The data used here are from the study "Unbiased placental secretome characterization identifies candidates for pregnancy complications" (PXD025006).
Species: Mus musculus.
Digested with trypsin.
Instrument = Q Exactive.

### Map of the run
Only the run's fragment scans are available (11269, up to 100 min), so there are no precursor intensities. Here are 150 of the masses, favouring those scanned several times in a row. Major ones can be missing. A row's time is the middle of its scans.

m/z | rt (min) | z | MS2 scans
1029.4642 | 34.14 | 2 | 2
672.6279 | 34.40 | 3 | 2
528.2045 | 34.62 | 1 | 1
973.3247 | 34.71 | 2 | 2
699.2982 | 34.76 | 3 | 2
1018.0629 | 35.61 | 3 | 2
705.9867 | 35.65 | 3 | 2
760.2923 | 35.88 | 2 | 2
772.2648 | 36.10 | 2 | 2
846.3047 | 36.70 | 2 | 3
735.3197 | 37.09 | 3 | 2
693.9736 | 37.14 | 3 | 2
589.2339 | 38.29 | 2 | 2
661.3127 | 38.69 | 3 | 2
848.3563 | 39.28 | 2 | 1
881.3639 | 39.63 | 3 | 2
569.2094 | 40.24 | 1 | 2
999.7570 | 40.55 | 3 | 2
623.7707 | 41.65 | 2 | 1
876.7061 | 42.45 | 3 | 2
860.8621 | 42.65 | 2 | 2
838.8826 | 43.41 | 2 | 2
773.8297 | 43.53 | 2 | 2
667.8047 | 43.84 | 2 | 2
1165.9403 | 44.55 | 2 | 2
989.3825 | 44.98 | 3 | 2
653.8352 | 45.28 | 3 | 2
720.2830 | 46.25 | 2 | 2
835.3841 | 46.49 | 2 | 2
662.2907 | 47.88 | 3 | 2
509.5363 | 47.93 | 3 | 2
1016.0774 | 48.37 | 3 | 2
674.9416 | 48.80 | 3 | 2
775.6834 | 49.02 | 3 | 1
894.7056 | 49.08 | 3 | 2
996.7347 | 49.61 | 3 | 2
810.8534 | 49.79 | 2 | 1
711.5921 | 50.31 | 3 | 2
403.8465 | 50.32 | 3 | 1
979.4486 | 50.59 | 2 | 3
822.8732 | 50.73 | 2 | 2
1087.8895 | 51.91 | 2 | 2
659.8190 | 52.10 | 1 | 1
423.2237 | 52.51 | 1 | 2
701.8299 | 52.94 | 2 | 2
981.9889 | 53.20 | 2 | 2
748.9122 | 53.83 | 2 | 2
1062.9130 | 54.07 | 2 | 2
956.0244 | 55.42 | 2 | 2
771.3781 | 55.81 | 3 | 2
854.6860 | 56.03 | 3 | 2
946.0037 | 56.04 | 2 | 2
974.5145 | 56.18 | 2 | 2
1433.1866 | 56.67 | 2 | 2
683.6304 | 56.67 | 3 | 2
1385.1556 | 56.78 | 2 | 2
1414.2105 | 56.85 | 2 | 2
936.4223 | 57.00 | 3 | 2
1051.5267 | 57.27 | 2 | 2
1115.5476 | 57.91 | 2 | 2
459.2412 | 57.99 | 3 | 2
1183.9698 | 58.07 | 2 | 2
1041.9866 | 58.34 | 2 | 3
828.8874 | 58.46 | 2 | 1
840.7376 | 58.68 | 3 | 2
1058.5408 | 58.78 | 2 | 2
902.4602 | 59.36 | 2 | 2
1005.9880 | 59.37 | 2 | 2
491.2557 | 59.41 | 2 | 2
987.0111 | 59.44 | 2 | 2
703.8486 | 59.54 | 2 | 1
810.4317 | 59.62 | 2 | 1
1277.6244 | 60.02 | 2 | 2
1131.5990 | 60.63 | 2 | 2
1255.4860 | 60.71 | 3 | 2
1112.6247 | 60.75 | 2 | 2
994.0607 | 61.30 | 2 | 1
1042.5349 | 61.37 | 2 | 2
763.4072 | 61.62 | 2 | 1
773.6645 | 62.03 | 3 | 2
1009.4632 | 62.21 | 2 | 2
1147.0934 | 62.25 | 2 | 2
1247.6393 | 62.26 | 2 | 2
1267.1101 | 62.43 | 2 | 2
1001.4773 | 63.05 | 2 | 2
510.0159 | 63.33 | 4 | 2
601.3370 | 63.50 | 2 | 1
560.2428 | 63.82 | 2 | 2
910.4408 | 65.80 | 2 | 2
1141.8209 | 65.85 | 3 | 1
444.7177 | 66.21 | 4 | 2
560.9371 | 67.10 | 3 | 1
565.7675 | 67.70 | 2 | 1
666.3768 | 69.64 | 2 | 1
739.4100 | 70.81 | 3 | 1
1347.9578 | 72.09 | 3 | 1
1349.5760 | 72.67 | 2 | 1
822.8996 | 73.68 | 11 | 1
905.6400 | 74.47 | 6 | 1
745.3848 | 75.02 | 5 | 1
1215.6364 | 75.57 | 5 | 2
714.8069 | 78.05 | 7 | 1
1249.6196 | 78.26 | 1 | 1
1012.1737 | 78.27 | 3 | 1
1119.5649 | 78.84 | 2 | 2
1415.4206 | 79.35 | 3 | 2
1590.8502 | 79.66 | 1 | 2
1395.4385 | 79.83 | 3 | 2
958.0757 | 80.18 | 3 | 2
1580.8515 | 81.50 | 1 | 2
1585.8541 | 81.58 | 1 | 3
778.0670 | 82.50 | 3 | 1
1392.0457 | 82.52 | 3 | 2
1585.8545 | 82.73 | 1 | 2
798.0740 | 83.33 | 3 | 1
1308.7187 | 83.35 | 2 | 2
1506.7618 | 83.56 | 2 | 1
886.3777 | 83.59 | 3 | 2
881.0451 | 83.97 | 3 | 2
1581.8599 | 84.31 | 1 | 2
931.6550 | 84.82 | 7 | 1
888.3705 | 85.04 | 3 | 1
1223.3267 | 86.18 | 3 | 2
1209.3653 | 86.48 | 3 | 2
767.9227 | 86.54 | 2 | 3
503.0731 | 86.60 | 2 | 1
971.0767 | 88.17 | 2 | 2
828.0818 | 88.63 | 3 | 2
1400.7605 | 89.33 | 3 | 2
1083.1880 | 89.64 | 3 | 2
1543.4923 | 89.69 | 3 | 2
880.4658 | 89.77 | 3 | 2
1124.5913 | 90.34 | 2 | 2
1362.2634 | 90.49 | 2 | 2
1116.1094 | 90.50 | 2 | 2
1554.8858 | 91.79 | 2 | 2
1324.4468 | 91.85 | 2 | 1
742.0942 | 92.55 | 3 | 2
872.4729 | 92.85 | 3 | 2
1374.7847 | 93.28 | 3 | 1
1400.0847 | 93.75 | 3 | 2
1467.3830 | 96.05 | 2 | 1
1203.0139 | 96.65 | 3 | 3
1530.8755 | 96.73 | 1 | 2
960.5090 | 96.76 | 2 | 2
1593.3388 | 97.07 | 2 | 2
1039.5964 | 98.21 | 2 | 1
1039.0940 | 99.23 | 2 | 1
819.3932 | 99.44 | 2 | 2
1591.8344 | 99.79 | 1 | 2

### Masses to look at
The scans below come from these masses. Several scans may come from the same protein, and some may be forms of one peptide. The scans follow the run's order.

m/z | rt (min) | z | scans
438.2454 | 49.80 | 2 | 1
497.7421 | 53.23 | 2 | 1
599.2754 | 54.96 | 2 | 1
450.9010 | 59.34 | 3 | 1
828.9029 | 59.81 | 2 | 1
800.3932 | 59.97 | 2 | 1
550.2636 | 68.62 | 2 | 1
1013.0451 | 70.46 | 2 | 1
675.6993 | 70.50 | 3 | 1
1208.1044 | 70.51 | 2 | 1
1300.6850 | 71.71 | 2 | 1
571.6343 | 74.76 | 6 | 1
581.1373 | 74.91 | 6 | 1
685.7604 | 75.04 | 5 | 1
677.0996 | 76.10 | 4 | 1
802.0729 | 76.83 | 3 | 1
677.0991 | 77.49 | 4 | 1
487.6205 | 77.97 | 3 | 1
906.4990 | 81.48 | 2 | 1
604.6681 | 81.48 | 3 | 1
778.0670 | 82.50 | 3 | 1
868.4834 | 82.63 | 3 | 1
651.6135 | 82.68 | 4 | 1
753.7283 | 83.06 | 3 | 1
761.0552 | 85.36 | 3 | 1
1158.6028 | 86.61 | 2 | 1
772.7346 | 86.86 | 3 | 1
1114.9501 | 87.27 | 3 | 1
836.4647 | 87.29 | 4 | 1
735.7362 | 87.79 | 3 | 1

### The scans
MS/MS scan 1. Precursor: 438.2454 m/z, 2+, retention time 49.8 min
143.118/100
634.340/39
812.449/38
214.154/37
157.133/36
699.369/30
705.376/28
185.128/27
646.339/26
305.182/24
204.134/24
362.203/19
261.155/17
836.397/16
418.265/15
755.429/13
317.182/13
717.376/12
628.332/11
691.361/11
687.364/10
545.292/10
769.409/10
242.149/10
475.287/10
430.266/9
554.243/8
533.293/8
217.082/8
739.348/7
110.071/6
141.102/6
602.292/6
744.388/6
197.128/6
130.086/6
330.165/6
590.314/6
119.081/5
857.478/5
Peptide call: IQTDSKAL
Confidence: 80%
Peak assignments: y2-18 185.13 | a2 214.15 | b2 242.15 | y4 418.27 | y5 533.29 | y6 634.34 | b7 744.39

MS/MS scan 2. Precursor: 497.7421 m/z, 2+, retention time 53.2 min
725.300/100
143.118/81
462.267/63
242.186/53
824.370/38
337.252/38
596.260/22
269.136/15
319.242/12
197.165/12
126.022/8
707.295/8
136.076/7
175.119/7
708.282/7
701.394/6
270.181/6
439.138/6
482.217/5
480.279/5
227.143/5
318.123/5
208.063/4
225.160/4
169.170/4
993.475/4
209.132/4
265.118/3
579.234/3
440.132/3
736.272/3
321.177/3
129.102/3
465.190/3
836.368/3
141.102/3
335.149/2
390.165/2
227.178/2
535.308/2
Peptide call: (+57.02)-LVENFC(+57.02)R
Confidence: 85%
Peak assignments: a1 143.12 | y1 175.12 | a2 242.19 | b2 270.18 | y2-17 318.12 | y2 335.15 | y3-17 465.19 | y3 482.22 | y4-17 579.23 | y4 596.26 | y5-18 707.30 | y5-17 708.28 | y5 725.30 | y6 824.37

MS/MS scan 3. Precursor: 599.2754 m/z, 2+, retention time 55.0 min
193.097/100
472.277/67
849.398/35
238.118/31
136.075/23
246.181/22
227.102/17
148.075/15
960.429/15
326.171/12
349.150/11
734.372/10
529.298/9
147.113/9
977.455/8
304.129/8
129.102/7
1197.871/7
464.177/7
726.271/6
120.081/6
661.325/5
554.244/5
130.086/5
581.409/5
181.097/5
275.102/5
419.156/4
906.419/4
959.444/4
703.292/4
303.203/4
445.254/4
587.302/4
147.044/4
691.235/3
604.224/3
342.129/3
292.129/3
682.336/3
Peptide call: (+57.02)-YQDFDPEVK
Confidence: 85%
Peak assignments: immonium F 120.08 | y1-18 129.10 | y1-17 130.09 | immonium Y 136.08 | y1 147.11 | a1 193.10 | int PE 227.10 | y2 246.18 | int PEV 326.17 | int DPE 342.13 | b2 349.15 | b3 464.18 | y4 472.28 | y5 587.30 | b5 726.27 | y6 734.37 | y7 849.40 | y8-18 959.44 | y8-17 960.43 | y8 977.46

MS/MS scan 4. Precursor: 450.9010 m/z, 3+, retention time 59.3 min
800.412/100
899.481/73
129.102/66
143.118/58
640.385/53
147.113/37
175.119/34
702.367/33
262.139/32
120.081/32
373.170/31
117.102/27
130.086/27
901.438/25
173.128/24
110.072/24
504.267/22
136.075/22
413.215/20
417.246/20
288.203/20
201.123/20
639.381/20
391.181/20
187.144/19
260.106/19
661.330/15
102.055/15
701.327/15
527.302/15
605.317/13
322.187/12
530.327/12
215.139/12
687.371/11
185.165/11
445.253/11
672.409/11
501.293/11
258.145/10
Peptide call: (+57.02)-LKEFGNTLEDK
Confidence: 60%
Other candidates: LK(+57.02)EFGNTLEDK (prob. 5%)
The site of the modification is ambiguous.
Peak assignments (first sequence): immonium E 102.06 | immonium F 120.08 | y1-18 129.10 | y1-17 130.09 | a1 143.12 | y1 147.11 | y2 262.14 | y3-18 373.17 | y3 391.18 | y4 504.27 | y5 605.32

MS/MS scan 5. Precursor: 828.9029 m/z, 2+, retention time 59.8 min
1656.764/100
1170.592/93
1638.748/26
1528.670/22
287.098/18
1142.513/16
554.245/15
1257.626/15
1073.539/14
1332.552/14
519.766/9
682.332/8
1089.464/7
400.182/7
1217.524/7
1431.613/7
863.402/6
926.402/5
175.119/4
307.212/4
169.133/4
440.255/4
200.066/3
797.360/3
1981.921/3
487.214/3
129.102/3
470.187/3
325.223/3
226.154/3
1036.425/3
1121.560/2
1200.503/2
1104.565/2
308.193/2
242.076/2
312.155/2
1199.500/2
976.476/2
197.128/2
Peptide call: (+57.02)-DNLSPPLGQC(+57.02)LTER
Confidence: 60%
Other candidates: D(+57.02)NLSPPLGQC(+57.02)LTER (prob. 15%)
The site of the modification is ambiguous.
Peak assignments (first sequence): y1 175.12 | b2 287.10 | b3 400.18 | b4-17 470.19 | b4 487.21 | y7 863.40 | y9 1073.54 | y10 1170.59 | y11 1257.63

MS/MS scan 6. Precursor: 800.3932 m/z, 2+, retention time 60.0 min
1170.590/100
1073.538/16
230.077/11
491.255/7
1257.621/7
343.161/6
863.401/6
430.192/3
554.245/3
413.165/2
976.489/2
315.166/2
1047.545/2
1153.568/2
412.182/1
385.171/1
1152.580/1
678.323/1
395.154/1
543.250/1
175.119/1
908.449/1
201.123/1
Peptide call: DNLSPPLGQC(+57.02)LTER
Confidence: 99%
Peak assignments: y1 175.12 | int LS 201.12 | b2 230.08 | a3 315.17 | b3 343.16 | b4-18 412.18 | b4-17 413.17 | b4 430.19 | y5 678.32 | y7 863.40 | y8 976.49 | y9 1073.54 | y10-18 1152.58 | y10-17 1153.57 | y10 1170.59 | y11 1257.62

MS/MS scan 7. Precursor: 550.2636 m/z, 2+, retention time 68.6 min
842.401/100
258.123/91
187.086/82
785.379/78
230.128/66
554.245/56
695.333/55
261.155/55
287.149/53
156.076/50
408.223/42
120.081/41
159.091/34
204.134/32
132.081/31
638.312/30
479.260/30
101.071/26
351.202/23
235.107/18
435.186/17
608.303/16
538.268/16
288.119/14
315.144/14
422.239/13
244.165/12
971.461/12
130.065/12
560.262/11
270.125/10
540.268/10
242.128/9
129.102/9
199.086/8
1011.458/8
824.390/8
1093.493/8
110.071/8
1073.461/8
Peptide call: AWFSEAFGK(+57.02)
Confidence: 45%
Other candidates: AWFSE(+57.02)AFGK (prob. 25%)
The site of the modification is ambiguous.
Peak assignments (first sequence): immonium F 120.08 | immonium W 159.09 | y1 204.13 | a2 230.13 | int FS 235.11 | b2 258.12 | y2 261.16 | int SEA 288.12 | y3 408.22 | int FSEA 435.19 | y4 479.26 | y5 608.30 | y6 695.33 | y7-18 824.39 | y7 842.40 | y8-17 1011.46

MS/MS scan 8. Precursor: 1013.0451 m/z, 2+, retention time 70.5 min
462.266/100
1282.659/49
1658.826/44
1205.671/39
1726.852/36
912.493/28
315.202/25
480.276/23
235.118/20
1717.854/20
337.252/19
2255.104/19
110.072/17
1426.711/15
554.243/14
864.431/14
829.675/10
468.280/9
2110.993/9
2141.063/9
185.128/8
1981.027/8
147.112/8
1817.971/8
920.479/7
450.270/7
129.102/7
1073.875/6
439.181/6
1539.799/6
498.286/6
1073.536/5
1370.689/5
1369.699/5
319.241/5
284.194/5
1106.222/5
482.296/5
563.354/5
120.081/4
Peptide call: LAVTTLGSPC(+57.02)LPWNSLPAK
Confidence: 99%
Peak assignments: y1-18 129.10 | y1 147.11 | b2 185.13 | b3 284.19 | y3 315.20 | b5-18 468.28 | y5-17 498.29 | y8 912.49 | y11 1282.66 | y12 1369.70 | y13 1426.71 | y14 1539.80

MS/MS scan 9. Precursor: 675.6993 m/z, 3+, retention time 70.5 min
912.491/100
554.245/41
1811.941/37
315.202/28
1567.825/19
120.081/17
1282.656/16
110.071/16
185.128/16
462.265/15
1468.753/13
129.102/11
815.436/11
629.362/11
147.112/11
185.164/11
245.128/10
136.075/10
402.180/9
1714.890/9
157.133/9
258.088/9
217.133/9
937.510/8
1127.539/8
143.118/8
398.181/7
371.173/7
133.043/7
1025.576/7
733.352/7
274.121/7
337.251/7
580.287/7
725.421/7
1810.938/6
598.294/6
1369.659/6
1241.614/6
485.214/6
Same neutral mass as scan 8, in a different charge state and at about the same time. Recurring here: that scan's b2, y1, y3, y8 and y11.
Peptide call: LAVTTLGSPC(+57.02)LPWNSLPAK
Confidence: 90%
Peak assignments: y1-18 129.10 | immonium C(cam) 133.04 | y1 147.11 | a2 157.13 | b2 185.13 | y3 315.20 | int PC(+57.02)L 371.17 | int PWN 398.18 | int PWNS 485.21 | int PWNSL 598.29 | y6 629.36 | b8-18 725.42 | y7 815.44 | y8 912.49 | y9 1025.58 | y11 1282.66

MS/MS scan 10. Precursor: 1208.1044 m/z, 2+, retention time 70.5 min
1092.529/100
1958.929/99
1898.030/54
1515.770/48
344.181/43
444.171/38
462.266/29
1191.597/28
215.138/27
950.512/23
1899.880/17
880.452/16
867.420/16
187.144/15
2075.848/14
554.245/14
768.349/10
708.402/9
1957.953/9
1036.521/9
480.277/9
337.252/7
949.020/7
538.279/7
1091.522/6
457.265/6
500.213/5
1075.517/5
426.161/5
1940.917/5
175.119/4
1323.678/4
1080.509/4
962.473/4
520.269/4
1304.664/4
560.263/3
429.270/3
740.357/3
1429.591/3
Peptide call: TLEIPGSSDPNIVPDGDFSSLVR
Confidence: 90%
Peak assignments: y1 175.12 | a2 187.14 | b2 215.14 | b3 344.18 | a4 429.27 | int PGSSD 444.17 | b4 457.27 | y6 708.40 | y8 880.45 | y20(2+) 1036.52 | y10 1092.53 | y11 1191.60 | b13 1323.68 | y14 1515.77 | y19-18 1940.92 | y19 1958.93

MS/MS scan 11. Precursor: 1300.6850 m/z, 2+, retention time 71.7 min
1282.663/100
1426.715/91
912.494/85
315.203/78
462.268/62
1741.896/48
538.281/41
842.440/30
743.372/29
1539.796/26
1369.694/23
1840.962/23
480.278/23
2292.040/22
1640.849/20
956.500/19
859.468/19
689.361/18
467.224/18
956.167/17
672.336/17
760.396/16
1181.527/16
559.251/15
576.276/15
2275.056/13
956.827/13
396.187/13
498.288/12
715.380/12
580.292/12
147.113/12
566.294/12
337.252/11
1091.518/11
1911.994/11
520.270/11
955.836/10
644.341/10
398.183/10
Relative to scan 9, the neutral mass is about 575.28 Da heavier. The peaks in common include that scan's y1, y3, y8 and y11. Moved by the same mass: scan 9's b2 to 760.40 (b7 here).
Peptide call: LYQGNLAVTTLGSPC(+57.02)LPWNSLPAK
Confidence: 99%
Peak assignments: y1 147.11 | y3 315.20 | int PWN 398.18 | y5-17 498.29 | b5-17 559.25 | b5 576.28 | b6-17 672.34 | b6 689.36 | b7-17 743.37 | b7 760.40 | b8-17 842.44 | b8 859.47 | y8 912.49 | y18(2+) 956.50 | y11 1282.66 | y12 1369.69 | y13 1426.72 | y14 1539.80 | y15 1640.85 | y16 1741.90 | y17 1840.96 | y18 1911.99

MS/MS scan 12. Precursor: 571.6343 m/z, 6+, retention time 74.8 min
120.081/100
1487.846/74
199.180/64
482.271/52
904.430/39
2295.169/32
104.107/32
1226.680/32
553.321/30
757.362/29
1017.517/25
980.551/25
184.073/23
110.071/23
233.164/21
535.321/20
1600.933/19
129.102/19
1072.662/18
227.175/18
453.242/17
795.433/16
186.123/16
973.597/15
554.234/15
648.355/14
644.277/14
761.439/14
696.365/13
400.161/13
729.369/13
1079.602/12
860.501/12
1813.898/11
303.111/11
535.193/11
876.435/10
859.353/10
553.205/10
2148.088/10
Peptide call: FDHPFLFIIFEEHTQSPIFVGKVVDPTHK
Confidence: 45%
Other candidates: FDHPFLFIIFEEHTQSPLFVGKVVDPTHK (prob. 45%)
The sequence fits with Ile and with Leu.
Peak assignments (first sequence): immonium H 110.07 | immonium F 120.08 | y1-18 129.10 | int GK 186.12 | int II-28 199.18 | int II 227.18 | b3 400.16 | y4 482.27 | b5 644.28 | y6 696.37 | a6 729.37 | b6 757.36 | y7 795.43 | a7 876.44 | b7 904.43 | y9 980.55 | b8 1017.52 | y11 1226.68 | y19 2148.09 | y20 2295.17

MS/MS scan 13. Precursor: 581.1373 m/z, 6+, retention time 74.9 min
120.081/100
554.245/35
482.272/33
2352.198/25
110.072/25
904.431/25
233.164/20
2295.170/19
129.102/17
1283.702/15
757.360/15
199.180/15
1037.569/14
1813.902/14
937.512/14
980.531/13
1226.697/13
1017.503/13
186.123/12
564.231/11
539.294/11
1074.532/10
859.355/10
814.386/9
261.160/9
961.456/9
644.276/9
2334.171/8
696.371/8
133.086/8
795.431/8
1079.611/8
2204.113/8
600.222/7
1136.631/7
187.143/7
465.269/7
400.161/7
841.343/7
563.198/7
Peptide call: FDHPFLFIIFEEHTQSPIFVGK(+57.02)VVDPTHK
Confidence: 20%
Other candidates: FDHPFLFIIFEEHTQSPLFVGK(+57.02)VVDPTHK (prob. 20%)
The sequence fits with Ile and with Leu.
Peak assignments (first sequence): immonium H 110.07 | immonium F 120.08 | y1-18 129.10 | int FL-28 233.16 | int FL 261.16 | b3 400.16 | y4 482.27 | b5 644.28 | y6 696.37 | b6 757.36 | y7 795.43 | b7 904.43 | y8 980.53 | b8 1017.50 | y9 1037.57 | y10 1136.63 | y11 1283.70 | y20-18 2334.17 | y20 2352.20

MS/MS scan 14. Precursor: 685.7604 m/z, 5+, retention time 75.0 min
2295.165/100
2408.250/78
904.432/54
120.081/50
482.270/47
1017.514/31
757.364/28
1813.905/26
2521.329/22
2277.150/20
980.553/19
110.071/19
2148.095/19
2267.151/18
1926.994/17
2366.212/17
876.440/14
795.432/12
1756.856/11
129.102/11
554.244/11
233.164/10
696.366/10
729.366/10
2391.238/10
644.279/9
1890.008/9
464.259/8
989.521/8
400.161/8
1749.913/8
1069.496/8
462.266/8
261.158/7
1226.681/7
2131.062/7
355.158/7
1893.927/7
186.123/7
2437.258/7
Peptide call: FDHPFLFIIFEEHTQSPIFVGKVVDPTHK
Confidence: 50%
Other candidates: FDHPFLFIIFEEHTQSPLFVGKVVDPTHK (prob. 50%)
The sequence fits with Ile and with Leu.
Peak assignments (first sequence): immonium H 110.07 | immonium F 120.08 | y1-18 129.10 | int GK 186.12 | int FL-28 233.16 | int FL 261.16 | b3 400.16 | y8(2+) 462.27 | y4-18 464.26 | y4 482.27 | b5 644.28 | y6 696.37 | a6 729.37 | b6 757.36 | y7 795.43 | a7 876.44 | b7 904.43 | y9 980.55 | a8 989.52 | b8 1017.51 | y11 1226.68 | y17 1890.01 | y19-17 2131.06 | y19 2148.10 | y20-18 2277.15 | y20 2295.17 | y21-17 2391.24 | y21 2408.25 | y22 2521.33

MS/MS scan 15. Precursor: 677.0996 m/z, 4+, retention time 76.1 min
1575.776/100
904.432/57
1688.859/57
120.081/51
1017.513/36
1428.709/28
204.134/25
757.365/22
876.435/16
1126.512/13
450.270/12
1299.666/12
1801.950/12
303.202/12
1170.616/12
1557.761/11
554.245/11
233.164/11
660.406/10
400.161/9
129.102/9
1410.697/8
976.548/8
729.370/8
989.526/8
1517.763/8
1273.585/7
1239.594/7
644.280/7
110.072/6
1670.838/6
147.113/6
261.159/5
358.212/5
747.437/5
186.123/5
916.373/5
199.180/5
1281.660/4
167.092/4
Peptide call: FDHPFLFIIFEEH(+57.02)TQSPIFVGK
Confidence: 45%
Other candidates: FDHPFLFIIFEEH(+57.02)TQSPLFVGK (prob. 45%)
The sequence fits with Ile and with Leu.
Peak assignments (first sequence): immonium H 110.07 | immonium F 120.08 | y1-18 129.10 | y1 147.11 | y2-18 186.12 | y2 204.13 | int FL-28 233.16 | int FL 261.16 | y3 303.20 | int PFL 358.21 | b3 400.16 | y4 450.27 | b5 644.28 | y6 660.41 | a6 729.37 | y7 747.44 | b6 757.37 | a7 876.44 | b7 904.43 | y9 976.55 | a8 989.53 | b8 1017.51 | y10 1170.62 | y11-18 1281.66 | y11 1299.67 | y12-18 1410.70 | y12 1428.71 | y13-18 1557.76 | y13 1575.78 | y14-18 1670.84 | y14 1688.86 | y15 1801.95

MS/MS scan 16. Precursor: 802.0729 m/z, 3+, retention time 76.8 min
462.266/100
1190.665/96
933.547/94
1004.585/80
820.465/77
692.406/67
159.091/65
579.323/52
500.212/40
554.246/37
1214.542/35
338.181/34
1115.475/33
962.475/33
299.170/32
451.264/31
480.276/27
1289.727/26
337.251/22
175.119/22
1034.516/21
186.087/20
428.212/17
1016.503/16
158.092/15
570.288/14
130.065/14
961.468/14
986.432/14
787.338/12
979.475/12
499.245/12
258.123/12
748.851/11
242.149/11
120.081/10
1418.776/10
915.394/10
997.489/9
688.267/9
Peptide call: NALEAAGC(+57.02)QAEVWALQLQLYR
Confidence: 99%
Peak assignments: a2 158.09 | immonium W 159.09 | y1 175.12 | b2 186.09 | int LQ 242.15 | int WA 258.12 | b3 299.17 | y2 338.18 | b4 428.21 | y3 451.26 | b5 499.25 | b6 570.29 | y4 579.32 | y5 692.41 | b8 787.34 | y6 820.47 | b9 915.39 | y7 933.55 | b10 986.43 | y8 1004.59 | b11 1115.48 | y9 1190.67 | b12 1214.54 | y10 1289.73 | y11 1418.78

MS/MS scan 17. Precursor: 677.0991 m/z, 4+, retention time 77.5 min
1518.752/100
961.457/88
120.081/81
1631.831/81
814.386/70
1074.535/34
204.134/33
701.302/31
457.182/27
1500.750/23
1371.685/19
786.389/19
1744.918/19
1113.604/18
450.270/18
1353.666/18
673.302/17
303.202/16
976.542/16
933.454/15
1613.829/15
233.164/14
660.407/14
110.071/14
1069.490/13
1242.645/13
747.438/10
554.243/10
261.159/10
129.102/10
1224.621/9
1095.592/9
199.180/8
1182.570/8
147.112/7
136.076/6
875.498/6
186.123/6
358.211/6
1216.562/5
Peptide call: (+57.02)-FDHPFLFIIFEEHTQSPIFVGK
Confidence: 30%
Other candidates: (+57.02)-FDHPFLFIIFEEHTQSPLFVGK (prob. 30%); FDH(+57.02)PFLFIIFEEHTQSPIFVGK (prob. 5%)
Peak assignments (first sequence): immonium H 110.07 | immonium F 120.08 | y1-18 129.10 | y1 147.11 | y2-18 186.12 | y2 204.13 | int FL-28 233.16 | int FL 261.16 | y3 303.20 | int PFL 358.21 | y4 450.27 | b3 457.18 | y6 660.41 | b5 701.30 | y7 747.44 | a6 786.39 | b6 814.39 | y8 875.50 | a7 933.45 | b7 961.46 | y9 976.54 | b8 1074.54 | y10-18 1095.59 | y10 1113.60 | y11 1242.65 | y12-18 1353.67 | y12 1371.69 | y13-18 1500.75 | y13 1518.75 | y14-18 1613.83 | y14 1631.83 | y15 1744.92

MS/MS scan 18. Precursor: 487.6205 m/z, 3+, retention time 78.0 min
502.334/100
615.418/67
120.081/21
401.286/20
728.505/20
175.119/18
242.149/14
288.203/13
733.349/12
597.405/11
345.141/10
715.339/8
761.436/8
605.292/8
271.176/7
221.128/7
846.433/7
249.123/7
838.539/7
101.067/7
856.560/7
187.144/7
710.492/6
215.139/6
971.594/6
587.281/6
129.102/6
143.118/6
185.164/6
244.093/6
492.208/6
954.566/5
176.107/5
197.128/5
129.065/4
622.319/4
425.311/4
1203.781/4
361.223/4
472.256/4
Peptide call: AGIFTDQLLTLLR
Confidence: 99%
Peak assignments: immonium F 120.08 | b2 129.07 | y1 175.12 | int LT-28 187.14 | int LT-18 197.13 | int LT 215.14 | int FT-28 221.13 | b3 242.15 | int DQ 244.09 | int FT 249.12 | y2-17 271.18 | y2 288.20 | int TDQ 345.14 | y3 401.29 | b5-18 472.26 | int FTDQ 492.21 | y4 502.33 | b6-18 587.28 | y5-18 597.41 | b6 605.29 | y5 615.42 | y6-18 710.49 | b7-18 715.34 | y6 728.51 | b7 733.35 | b8 846.43 | y7 856.56 | y8-17 954.57 | y8 971.59

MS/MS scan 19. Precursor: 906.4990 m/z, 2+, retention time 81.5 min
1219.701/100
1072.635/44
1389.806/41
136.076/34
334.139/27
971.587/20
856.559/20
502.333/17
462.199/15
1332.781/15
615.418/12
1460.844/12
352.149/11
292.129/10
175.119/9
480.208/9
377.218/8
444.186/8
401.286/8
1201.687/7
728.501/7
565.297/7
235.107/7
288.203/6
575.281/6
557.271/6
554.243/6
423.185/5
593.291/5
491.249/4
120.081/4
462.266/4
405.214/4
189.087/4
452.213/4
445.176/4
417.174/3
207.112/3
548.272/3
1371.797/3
Against scan 18, this peptide measures about 351.14 Da heavier. Shared peaks include that scan's y1, y2, y3, y4, y5, y6, y7 and y8. Shifted by that mass: scan 18's b2 to 480.21 (b5 here), b3 to 593.29 (b6 here).
Peptide call: STYAGIFTDQLLTLLR
Confidence: 99%
Peak assignments: immonium F 120.08 | immonium Y 136.08 | y1 175.12 | b2 189.09 | int YA-28 207.11 | int YA 235.11 | y2 288.20 | int YAG 292.13 | b3-18 334.14 | b3 352.15 | y3 401.29 | int YAGI 405.21 | b4 423.19 | a5 452.21 | b5-18 462.20 | b5 480.21 | y4 502.33 | a6 565.30 | b6-18 575.28 | b6 593.29 | y5 615.42 | y6 728.50 | y7 856.56 | y8 971.59 | y9 1072.64 | y10-18 1201.69 | y10 1219.70 | y11 1332.78 | y12-18 1371.80 | y12 1389.81 | y13 1460.84

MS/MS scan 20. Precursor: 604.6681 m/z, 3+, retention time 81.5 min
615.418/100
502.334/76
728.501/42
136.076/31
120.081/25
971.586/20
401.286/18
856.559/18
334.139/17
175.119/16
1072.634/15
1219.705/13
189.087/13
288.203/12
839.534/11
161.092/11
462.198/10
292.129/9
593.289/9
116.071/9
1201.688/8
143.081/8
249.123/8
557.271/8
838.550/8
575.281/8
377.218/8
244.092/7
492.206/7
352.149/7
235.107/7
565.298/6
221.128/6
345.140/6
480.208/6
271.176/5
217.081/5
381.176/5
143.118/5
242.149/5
The same neutral mass as scan 19, at another charge and at about the same time. Shared peaks include scan 19's y3, y4, y5, y6, y7, y8, y9 and y10.
Peptide call: STYAGIFTDQLLTLLR
Confidence: 99%
Peak assignments: immonium F 120.08 | immonium Y 136.08 | a2 161.09 | y1 175.12 | b2 189.09 | int TD 217.08 | int FT-28 221.13 | int YA 235.11 | int QL 242.15 | int DQ 244.09 | int FT 249.12 | y2-17 271.18 | y2 288.20 | int YAG 292.13 | b3-18 334.14 | int TDQ 345.14 | b3 352.15 | y3 401.29 | b5-18 462.20 | b5 480.21 | int FTDQ 492.21 | y4 502.33 | a6 565.30 | b6-18 575.28 | b6 593.29 | y5 615.42 | y6 728.50 | y7-18 838.55 | y7-17 839.53 | y7 856.56 | y8 971.59 | y9 1072.63 | y10-18 1201.69 | y10 1219.71

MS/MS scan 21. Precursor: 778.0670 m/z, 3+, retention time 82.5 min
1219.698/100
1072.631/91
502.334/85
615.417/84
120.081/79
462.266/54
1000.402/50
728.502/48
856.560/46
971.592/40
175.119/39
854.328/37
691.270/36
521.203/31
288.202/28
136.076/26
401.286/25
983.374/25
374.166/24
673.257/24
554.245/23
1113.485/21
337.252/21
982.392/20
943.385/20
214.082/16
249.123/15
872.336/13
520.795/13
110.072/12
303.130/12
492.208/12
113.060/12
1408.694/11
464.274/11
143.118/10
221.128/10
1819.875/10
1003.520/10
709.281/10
Peptide call: (+57.02)-SSAAM(+15.99)STYAGIFTDQLLTLLR
Confidence: 45%
Peak assignments: immonium F 120.08 | immonium Y 136.08 | y1 175.12 | b2-18 214.08 | int FT-28 221.13 | int FT 249.12 | y2 288.20 | b3 303.13 | b4 374.17 | y3 401.29 | int FTDQ 492.21 | y4 502.33 | b5 521.20 | y5 615.42 | b7-18 691.27 | b7 709.28 | y6 728.50 | b8-18 854.33 | y7 856.56 | b8 872.34 | b9 943.39 | y8 971.59 | b10-18 982.39 | b10 1000.40 | y9 1072.63 | b11 1113.49 | y10 1219.70

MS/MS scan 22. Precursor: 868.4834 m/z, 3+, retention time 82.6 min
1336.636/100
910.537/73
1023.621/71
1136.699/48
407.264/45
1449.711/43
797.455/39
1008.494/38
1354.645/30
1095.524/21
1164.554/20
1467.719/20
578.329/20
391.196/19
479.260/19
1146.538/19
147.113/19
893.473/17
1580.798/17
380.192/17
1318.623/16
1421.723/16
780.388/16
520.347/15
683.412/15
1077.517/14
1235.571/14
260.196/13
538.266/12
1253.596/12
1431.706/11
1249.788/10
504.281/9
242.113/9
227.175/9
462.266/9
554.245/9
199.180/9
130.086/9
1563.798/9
Peptide call: IEHVVSDLDSSATLILINYIFLK
Confidence: 50%
Other candidates: LEHVVSDLDSSATLILINYIFLK (prob. 50%)
The sequence fits with Ile and with Leu.
Peak assignments (first sequence): y1-17 130.09 | y1 147.11 | int LI-28 199.18 | int LI 227.18 | y2 260.20 | b3 380.19 | int INY 391.20 | y3 407.26 | b4 479.26 | int LINY 504.28 | y4 520.35 | int NYIF 538.27 | b5 578.33 | y5 683.41 | b7 780.39 | y6 797.46 | b8 893.47 | y7 910.54 | b9 1008.49 | y8 1023.62 | b10-18 1077.52 | b10 1095.52 | y9 1136.70 | b11-18 1164.55 | y10 1249.79 | b12 1253.60 | b13-18 1336.64 | b13 1354.65 | b14-18 1449.71 | b14 1467.72 | b15 1580.80

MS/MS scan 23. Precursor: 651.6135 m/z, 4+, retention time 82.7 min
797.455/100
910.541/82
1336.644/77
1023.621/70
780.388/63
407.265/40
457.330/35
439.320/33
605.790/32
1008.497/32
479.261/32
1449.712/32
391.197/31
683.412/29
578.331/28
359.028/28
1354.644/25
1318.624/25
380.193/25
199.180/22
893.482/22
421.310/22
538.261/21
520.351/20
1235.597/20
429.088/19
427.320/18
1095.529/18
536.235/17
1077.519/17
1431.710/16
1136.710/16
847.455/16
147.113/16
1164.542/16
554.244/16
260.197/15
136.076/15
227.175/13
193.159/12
Peptide call: IEHVVSDLDSSATLILINYIFLK
Confidence: 50%
Other candidates: LEHVVSDLDSSATLILINYIFLK (prob. 50%)
The sequence fits with Ile and with Leu.
Peak assignments (first sequence): immonium Y 136.08 | y1 147.11 | int LI-28 199.18 | int LI 227.18 | y2 260.20 | b3 380.19 | int INY 391.20 | y3 407.27 | b4 479.26 | y4 520.35 | int NYIF 538.26 | b5 578.33 | y5 683.41 | b7 780.39 | y6 797.46 | b16(2+) 847.46 | y7 910.54 | b9 1008.50 | y8 1023.62 | b10-18 1077.52 | b10 1095.53 | y9 1136.71 | b11-18 1164.54 | b12-18 1235.60 | b13-18 1336.64 | b13 1354.64 | b14-18 1449.71

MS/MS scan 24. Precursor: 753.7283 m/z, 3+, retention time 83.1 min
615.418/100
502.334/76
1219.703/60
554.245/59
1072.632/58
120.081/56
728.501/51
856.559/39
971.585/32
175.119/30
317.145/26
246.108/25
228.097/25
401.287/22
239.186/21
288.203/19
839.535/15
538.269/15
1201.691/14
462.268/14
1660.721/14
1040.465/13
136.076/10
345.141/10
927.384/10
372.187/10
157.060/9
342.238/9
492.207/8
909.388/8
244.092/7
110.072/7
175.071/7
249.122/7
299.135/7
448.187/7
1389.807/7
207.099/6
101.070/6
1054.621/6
Against scan 19, this peptide measures about 447.18 Da heavier. Recurring here: scan 19's y4, y5, y6, y7, y8, y9, y10 and y12. Shifted by that mass: scan 19's b5 to 927.38 (b10 here), b6 to 1040.47 (b11 here).
Peptide call: SSAAMSTYAGIFTDQLLTLLR
Confidence: 99%
Peak assignments: immonium Q 101.07 | immonium F 120.08 | immonium Y 136.08 | b2-18 157.06 | b2 175.07 | y1 175.12 | b3-18 228.10 | int DQ 244.09 | b3 246.11 | int FT 249.12 | y2 288.20 | b4-18 299.14 | b4 317.15 | int TDQ 345.14 | y3 401.29 | b5 448.19 | int FTDQ 492.21 | y4 502.33 | y5 615.42 | y6 728.50 | y7-17 839.54 | y7 856.56 | b10 927.38 | y8 971.59 | b11 1040.47 | y9-18 1054.62 | y9 1072.63 | y10-18 1201.69 | y10 1219.70 | y12 1389.81

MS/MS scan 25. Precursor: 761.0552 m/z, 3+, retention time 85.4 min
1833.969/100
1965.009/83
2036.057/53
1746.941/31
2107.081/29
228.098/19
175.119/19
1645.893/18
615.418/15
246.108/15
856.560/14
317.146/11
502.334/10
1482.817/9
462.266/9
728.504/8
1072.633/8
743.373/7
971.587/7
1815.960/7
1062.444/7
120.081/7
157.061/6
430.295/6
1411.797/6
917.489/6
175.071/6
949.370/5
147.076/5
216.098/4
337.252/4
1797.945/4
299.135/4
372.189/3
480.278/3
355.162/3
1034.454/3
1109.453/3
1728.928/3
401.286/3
Peptide call: no peptide assigned

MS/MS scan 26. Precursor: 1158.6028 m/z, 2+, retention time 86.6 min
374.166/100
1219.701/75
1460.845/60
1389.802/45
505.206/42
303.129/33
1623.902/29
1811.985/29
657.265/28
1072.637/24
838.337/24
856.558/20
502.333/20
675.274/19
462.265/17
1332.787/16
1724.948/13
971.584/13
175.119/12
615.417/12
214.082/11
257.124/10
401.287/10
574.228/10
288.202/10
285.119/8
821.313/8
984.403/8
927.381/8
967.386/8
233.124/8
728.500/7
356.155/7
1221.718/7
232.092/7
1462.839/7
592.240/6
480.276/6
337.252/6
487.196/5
Relative to scan 24, this peptide measures about 57.03 Da heavier. Recurring here: scan 24's y4, y5, y6, y7, y8, y9, y10 and y12. Moved by the same mass: scan 24's b2 to 232.09, b3 to 303.13, b4 to 374.17, b5 to 505.21, b10 to 984.40.
Peptide call: (+57.02)-SSAAMSTYAGIFTDQLLTLLR
Confidence: 70%
Peak assignments: y1 175.12 | b2-18 214.08 | b2 232.09 | b3-18 285.12 | y2 288.20 | b3 303.13 | b4-18 356.16 | b4 374.17 | y3 401.29 | b5-18 487.20 | y4 502.33 | b5 505.21 | b6-18 574.23 | b6 592.24 | y5 615.42 | b7-18 675.27 | y6 728.50 | b8-18 838.34 | y7 856.56 | b9 927.38 | y8 971.58 | b10 984.40 | y9 1072.64 | y10 1219.70 | y11 1332.79 | y12 1389.80 | y13 1460.85 | y14 1623.90 | y15 1724.95 | y16 1811.99

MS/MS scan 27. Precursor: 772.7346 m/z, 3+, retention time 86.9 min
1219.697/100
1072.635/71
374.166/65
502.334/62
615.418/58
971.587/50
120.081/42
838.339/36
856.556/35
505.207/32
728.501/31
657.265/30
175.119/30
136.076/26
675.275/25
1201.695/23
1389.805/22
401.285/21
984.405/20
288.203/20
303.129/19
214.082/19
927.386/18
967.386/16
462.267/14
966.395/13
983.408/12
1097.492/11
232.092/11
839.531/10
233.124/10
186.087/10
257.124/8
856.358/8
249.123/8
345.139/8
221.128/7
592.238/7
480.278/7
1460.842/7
Compared with scan 24, the neutral mass is about 57.02 Da heavier. Shared peaks include scan 24's y4, y5, y6, y7, y8, y9, y10 and y12. Shifted by that mass: that scan's b2 to 232.09, b3 to 303.13, b4 to 374.17, b5 to 505.21, b10 to 984.41.
Peptide call: (+57.02)-SSAAMSTYAGIFTDQLLTLLR
Confidence: 65%
Peak assignments: immonium F 120.08 | immonium Y 136.08 | y1 175.12 | b2-18 214.08 | int FT-28 221.13 | b2 232.09 | int FT 249.12 | y2 288.20 | b3 303.13 | int TDQ 345.14 | b4 374.17 | y3 401.29 | y4 502.33 | b5 505.21 | b6 592.24 | y5 615.42 | b7-18 675.28 | y6 728.50 | b8-18 838.34 | y7-17 839.53 | y7 856.56 | b9 927.39 | b10-18 966.40 | y8 971.59 | b10 984.41 | y9 1072.64 | b11 1097.49 | y10-18 1201.70 | y10 1219.70 | y12 1389.81 | y13 1460.84

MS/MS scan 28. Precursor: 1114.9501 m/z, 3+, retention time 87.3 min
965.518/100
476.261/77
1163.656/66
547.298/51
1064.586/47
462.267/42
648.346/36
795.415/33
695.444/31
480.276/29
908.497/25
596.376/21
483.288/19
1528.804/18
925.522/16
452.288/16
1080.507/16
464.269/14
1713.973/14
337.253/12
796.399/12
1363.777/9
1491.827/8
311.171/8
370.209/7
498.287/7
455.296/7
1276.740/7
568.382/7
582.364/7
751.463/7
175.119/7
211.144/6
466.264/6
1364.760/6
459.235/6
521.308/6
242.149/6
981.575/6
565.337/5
Peptide call: AIQGLLVTQGGSSSQTPLLQSIVVGLFTAPGFR
Confidence: 99%
Peak assignments: y1 175.12 | int PL 211.14 | int IQ 242.15 | b4 370.21 | int PLLQ 452.29 | a5 455.30 | y4-17 459.24 | b5-17 466.26 | y4 476.26 | b5 483.29 | y5 547.30 | a6 568.38 | b6 596.38 | y6 648.35 | b7 695.44 | y7 795.42 | y8 908.50 | y9 965.52 | b10 981.58 | y10 1064.59 | y11 1163.66 | y12 1276.74 | y13 1363.78 | y14 1491.83 | b16 1528.80

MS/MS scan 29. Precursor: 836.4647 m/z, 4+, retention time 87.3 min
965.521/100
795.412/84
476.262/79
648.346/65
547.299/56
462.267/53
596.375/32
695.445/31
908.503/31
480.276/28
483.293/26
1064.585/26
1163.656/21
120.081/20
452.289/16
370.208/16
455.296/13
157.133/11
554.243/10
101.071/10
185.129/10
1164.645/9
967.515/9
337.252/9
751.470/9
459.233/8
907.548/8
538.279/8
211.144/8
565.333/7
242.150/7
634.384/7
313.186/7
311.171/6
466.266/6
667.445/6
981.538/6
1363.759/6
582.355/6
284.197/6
The same neutral mass as scan 28, at another charge and at about the same time. Recurring here: scan 28's y5, y6, y7, y8, y9, y10, y11 and y13.
Peptide call: AIQGLLVTQGGSSSQTPLLQSIVVGLFTAPGFR
Confidence: 90%
Peak assignments: immonium Q 101.07 | immonium F 120.08 | a2 157.13 | b2 185.13 | int PL 211.14 | int IQ 242.15 | int GLL 284.20 | b3 313.19 | b4 370.21 | int PLLQ 452.29 | a5 455.30 | y4-17 459.23 | b5-17 466.27 | y4 476.26 | b5 483.29 | y5 547.30 | b6 596.38 | y6 648.35 | a7 667.45 | b7 695.45 | y7 795.41 | y8 908.50 | y9 965.52 | y10 1064.59 | y11 1163.66 | y13 1363.76

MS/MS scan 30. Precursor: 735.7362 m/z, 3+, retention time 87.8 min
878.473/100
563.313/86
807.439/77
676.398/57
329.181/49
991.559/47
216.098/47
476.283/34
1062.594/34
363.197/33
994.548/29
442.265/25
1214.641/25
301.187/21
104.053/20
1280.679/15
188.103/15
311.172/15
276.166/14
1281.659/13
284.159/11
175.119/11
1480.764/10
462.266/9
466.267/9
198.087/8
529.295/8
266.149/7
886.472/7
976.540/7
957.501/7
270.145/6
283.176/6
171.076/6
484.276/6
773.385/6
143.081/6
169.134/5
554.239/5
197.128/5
Peptide call: NTLISPVSISMALAMLSLSTR
Confidence: 99%
Peak assignments: immonium M 104.05 | int PV-28 169.13 | y1 175.12 | a2 188.10 | int PV 197.13 | b2-18 198.09 | b2 216.10 | int SPV-18 266.15 | y2 276.17 | int SPV 284.16 | a3 301.19 | b3-18 311.17 | b3 329.18 | y3 363.20 | b4 442.27 | y4 476.28 | int PVSIS 484.28 | b5 529.30 | y5 563.31 | y6 676.40 | y7 807.44 | y8 878.47 | y9 991.56 | b10-18 994.55 | y10 1062.59 | b12 1214.64 | y12 1280.68

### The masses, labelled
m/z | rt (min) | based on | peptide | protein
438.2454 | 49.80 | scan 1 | IQTDSKAL (uncertain) | C4b (or a close relative), if the peptide is right
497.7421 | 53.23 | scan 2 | (+57.02)-LVENFC(+57.02)R | F2
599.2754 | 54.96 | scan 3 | (+57.02)-YQDFDPEVK | F2
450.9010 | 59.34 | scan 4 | (+57.02)-LKEFGNTLEDK (uncertain) | Apoc1, if the peptide is right
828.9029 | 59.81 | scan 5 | (+57.02)-DNLSPPLGQC(+57.02)LTER (uncertain) | F2, if the peptide is right
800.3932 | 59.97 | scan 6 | DNLSPPLGQC(+57.02)LTER | F2
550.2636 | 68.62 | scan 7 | AWFSEAFGK(+57.02) (only a guess) | Apoc1, if the peptide is right
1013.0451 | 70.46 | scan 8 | LAVTTLGSPC(+57.02)LPWNSLPAK | F2
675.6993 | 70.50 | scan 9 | LAVTTLGSPC(+57.02)LPWNSLPAK | F2
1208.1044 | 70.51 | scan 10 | TLEIPGSSDPNIVPDGDFSSLVR | C4b
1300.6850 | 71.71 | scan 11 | LYQGNLAVTTLGSPC(+57.02)LPWNSLPAK | F2
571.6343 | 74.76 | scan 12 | FDHPFLFIIFEEHTQSPIFVGKVVDPTHK (I or L uncertain) | Serpina1b (or a close relative)
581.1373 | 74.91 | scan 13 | FDHPFLFIIFEEHTQSPIFVGK(+57.02)VVDPTHK (only a guess) | Serpina1b (or a close relative), if the peptide is right
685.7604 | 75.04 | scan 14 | FDHPFLFIIFEEHTQSPIFVGKVVDPTHK (I or L uncertain) | Serpina1b (or a close relative)
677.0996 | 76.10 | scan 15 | FDHPFLFIIFEEH(+57.02)TQSPIFVGK (I or L uncertain) | Serpina1b (or a close relative)
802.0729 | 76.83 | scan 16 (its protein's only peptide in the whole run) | NALEAAGC(+57.02)QAEVWALQLQLYR | Apof (rests on one peptide)
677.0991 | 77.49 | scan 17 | (+57.02)-FDHPFLFIIFEEHTQSPIFVGK (only a guess) | Serpina1b (or a close relative), if the peptide is right
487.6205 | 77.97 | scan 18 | AGIFTDQLLTLLR | Apoc2
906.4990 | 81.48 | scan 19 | STYAGIFTDQLLTLLR | Apoc2
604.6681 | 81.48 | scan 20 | STYAGIFTDQLLTLLR | Apoc2
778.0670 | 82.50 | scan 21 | (+57.02)-SSAAM(+15.99)STYAGIFTDQLLTLLR (only a guess) | Apoc2, if the peptide is right
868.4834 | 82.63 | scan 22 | IEHVVSDLDSSATLILINYIFLK (I or L uncertain) | Serpina6
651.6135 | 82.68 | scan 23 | IEHVVSDLDSSATLILINYIFLK (I or L uncertain) | Serpina6
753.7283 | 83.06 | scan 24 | SSAAMSTYAGIFTDQLLTLLR | Apoc2
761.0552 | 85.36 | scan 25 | no label | -
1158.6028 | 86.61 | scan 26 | (+57.02)-SSAAMSTYAGIFTDQLLTLLR (uncertain) | Apoc2, if the peptide is right
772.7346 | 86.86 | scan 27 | (+57.02)-SSAAMSTYAGIFTDQLLTLLR (uncertain) | Apoc2, if the peptide is right
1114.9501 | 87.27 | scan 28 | AIQGLLVTQGGSSSQTPLLQSIVVGLFTAPGFR | Agt
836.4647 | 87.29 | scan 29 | AIQGLLVTQGGSSSQTPLLQSIVVGLFTAPGFR | Agt
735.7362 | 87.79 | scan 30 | NTLISPVSISMALAMLSLSTR | Serpina6

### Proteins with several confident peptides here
- Scans 2, 3, 6, 8, 9 and 11: 5 peptides of Prothrombin (F2, P19221). These scans cover residues 206-219, 222-245 and 250-265 of its 618 residues. Scan 5 may belong here too.
- Scans 12, 14 and 15: 2 peptides of Alpha-1-antitrypsin 1-2 (Serpina1b, P22599). These scans cover residues 385-413 of its 413 residues. Each could also come from a close relative. Scans 13 and 17 may belong here too.
- Scans 18, 19, 20 and 24: 3 peptides of Apolipoprotein C-II (Apoc2, Q05020). These scans cover residues 75-95 of its 97 residues. Scans 21, 26 and 27 may belong here too.
- Scans 22, 23 and 30: 2 peptides of Corticosteroid-binding globulin (Serpina6, Q06770). These scans cover residues 57-77 and 175-197 of its 397 residues.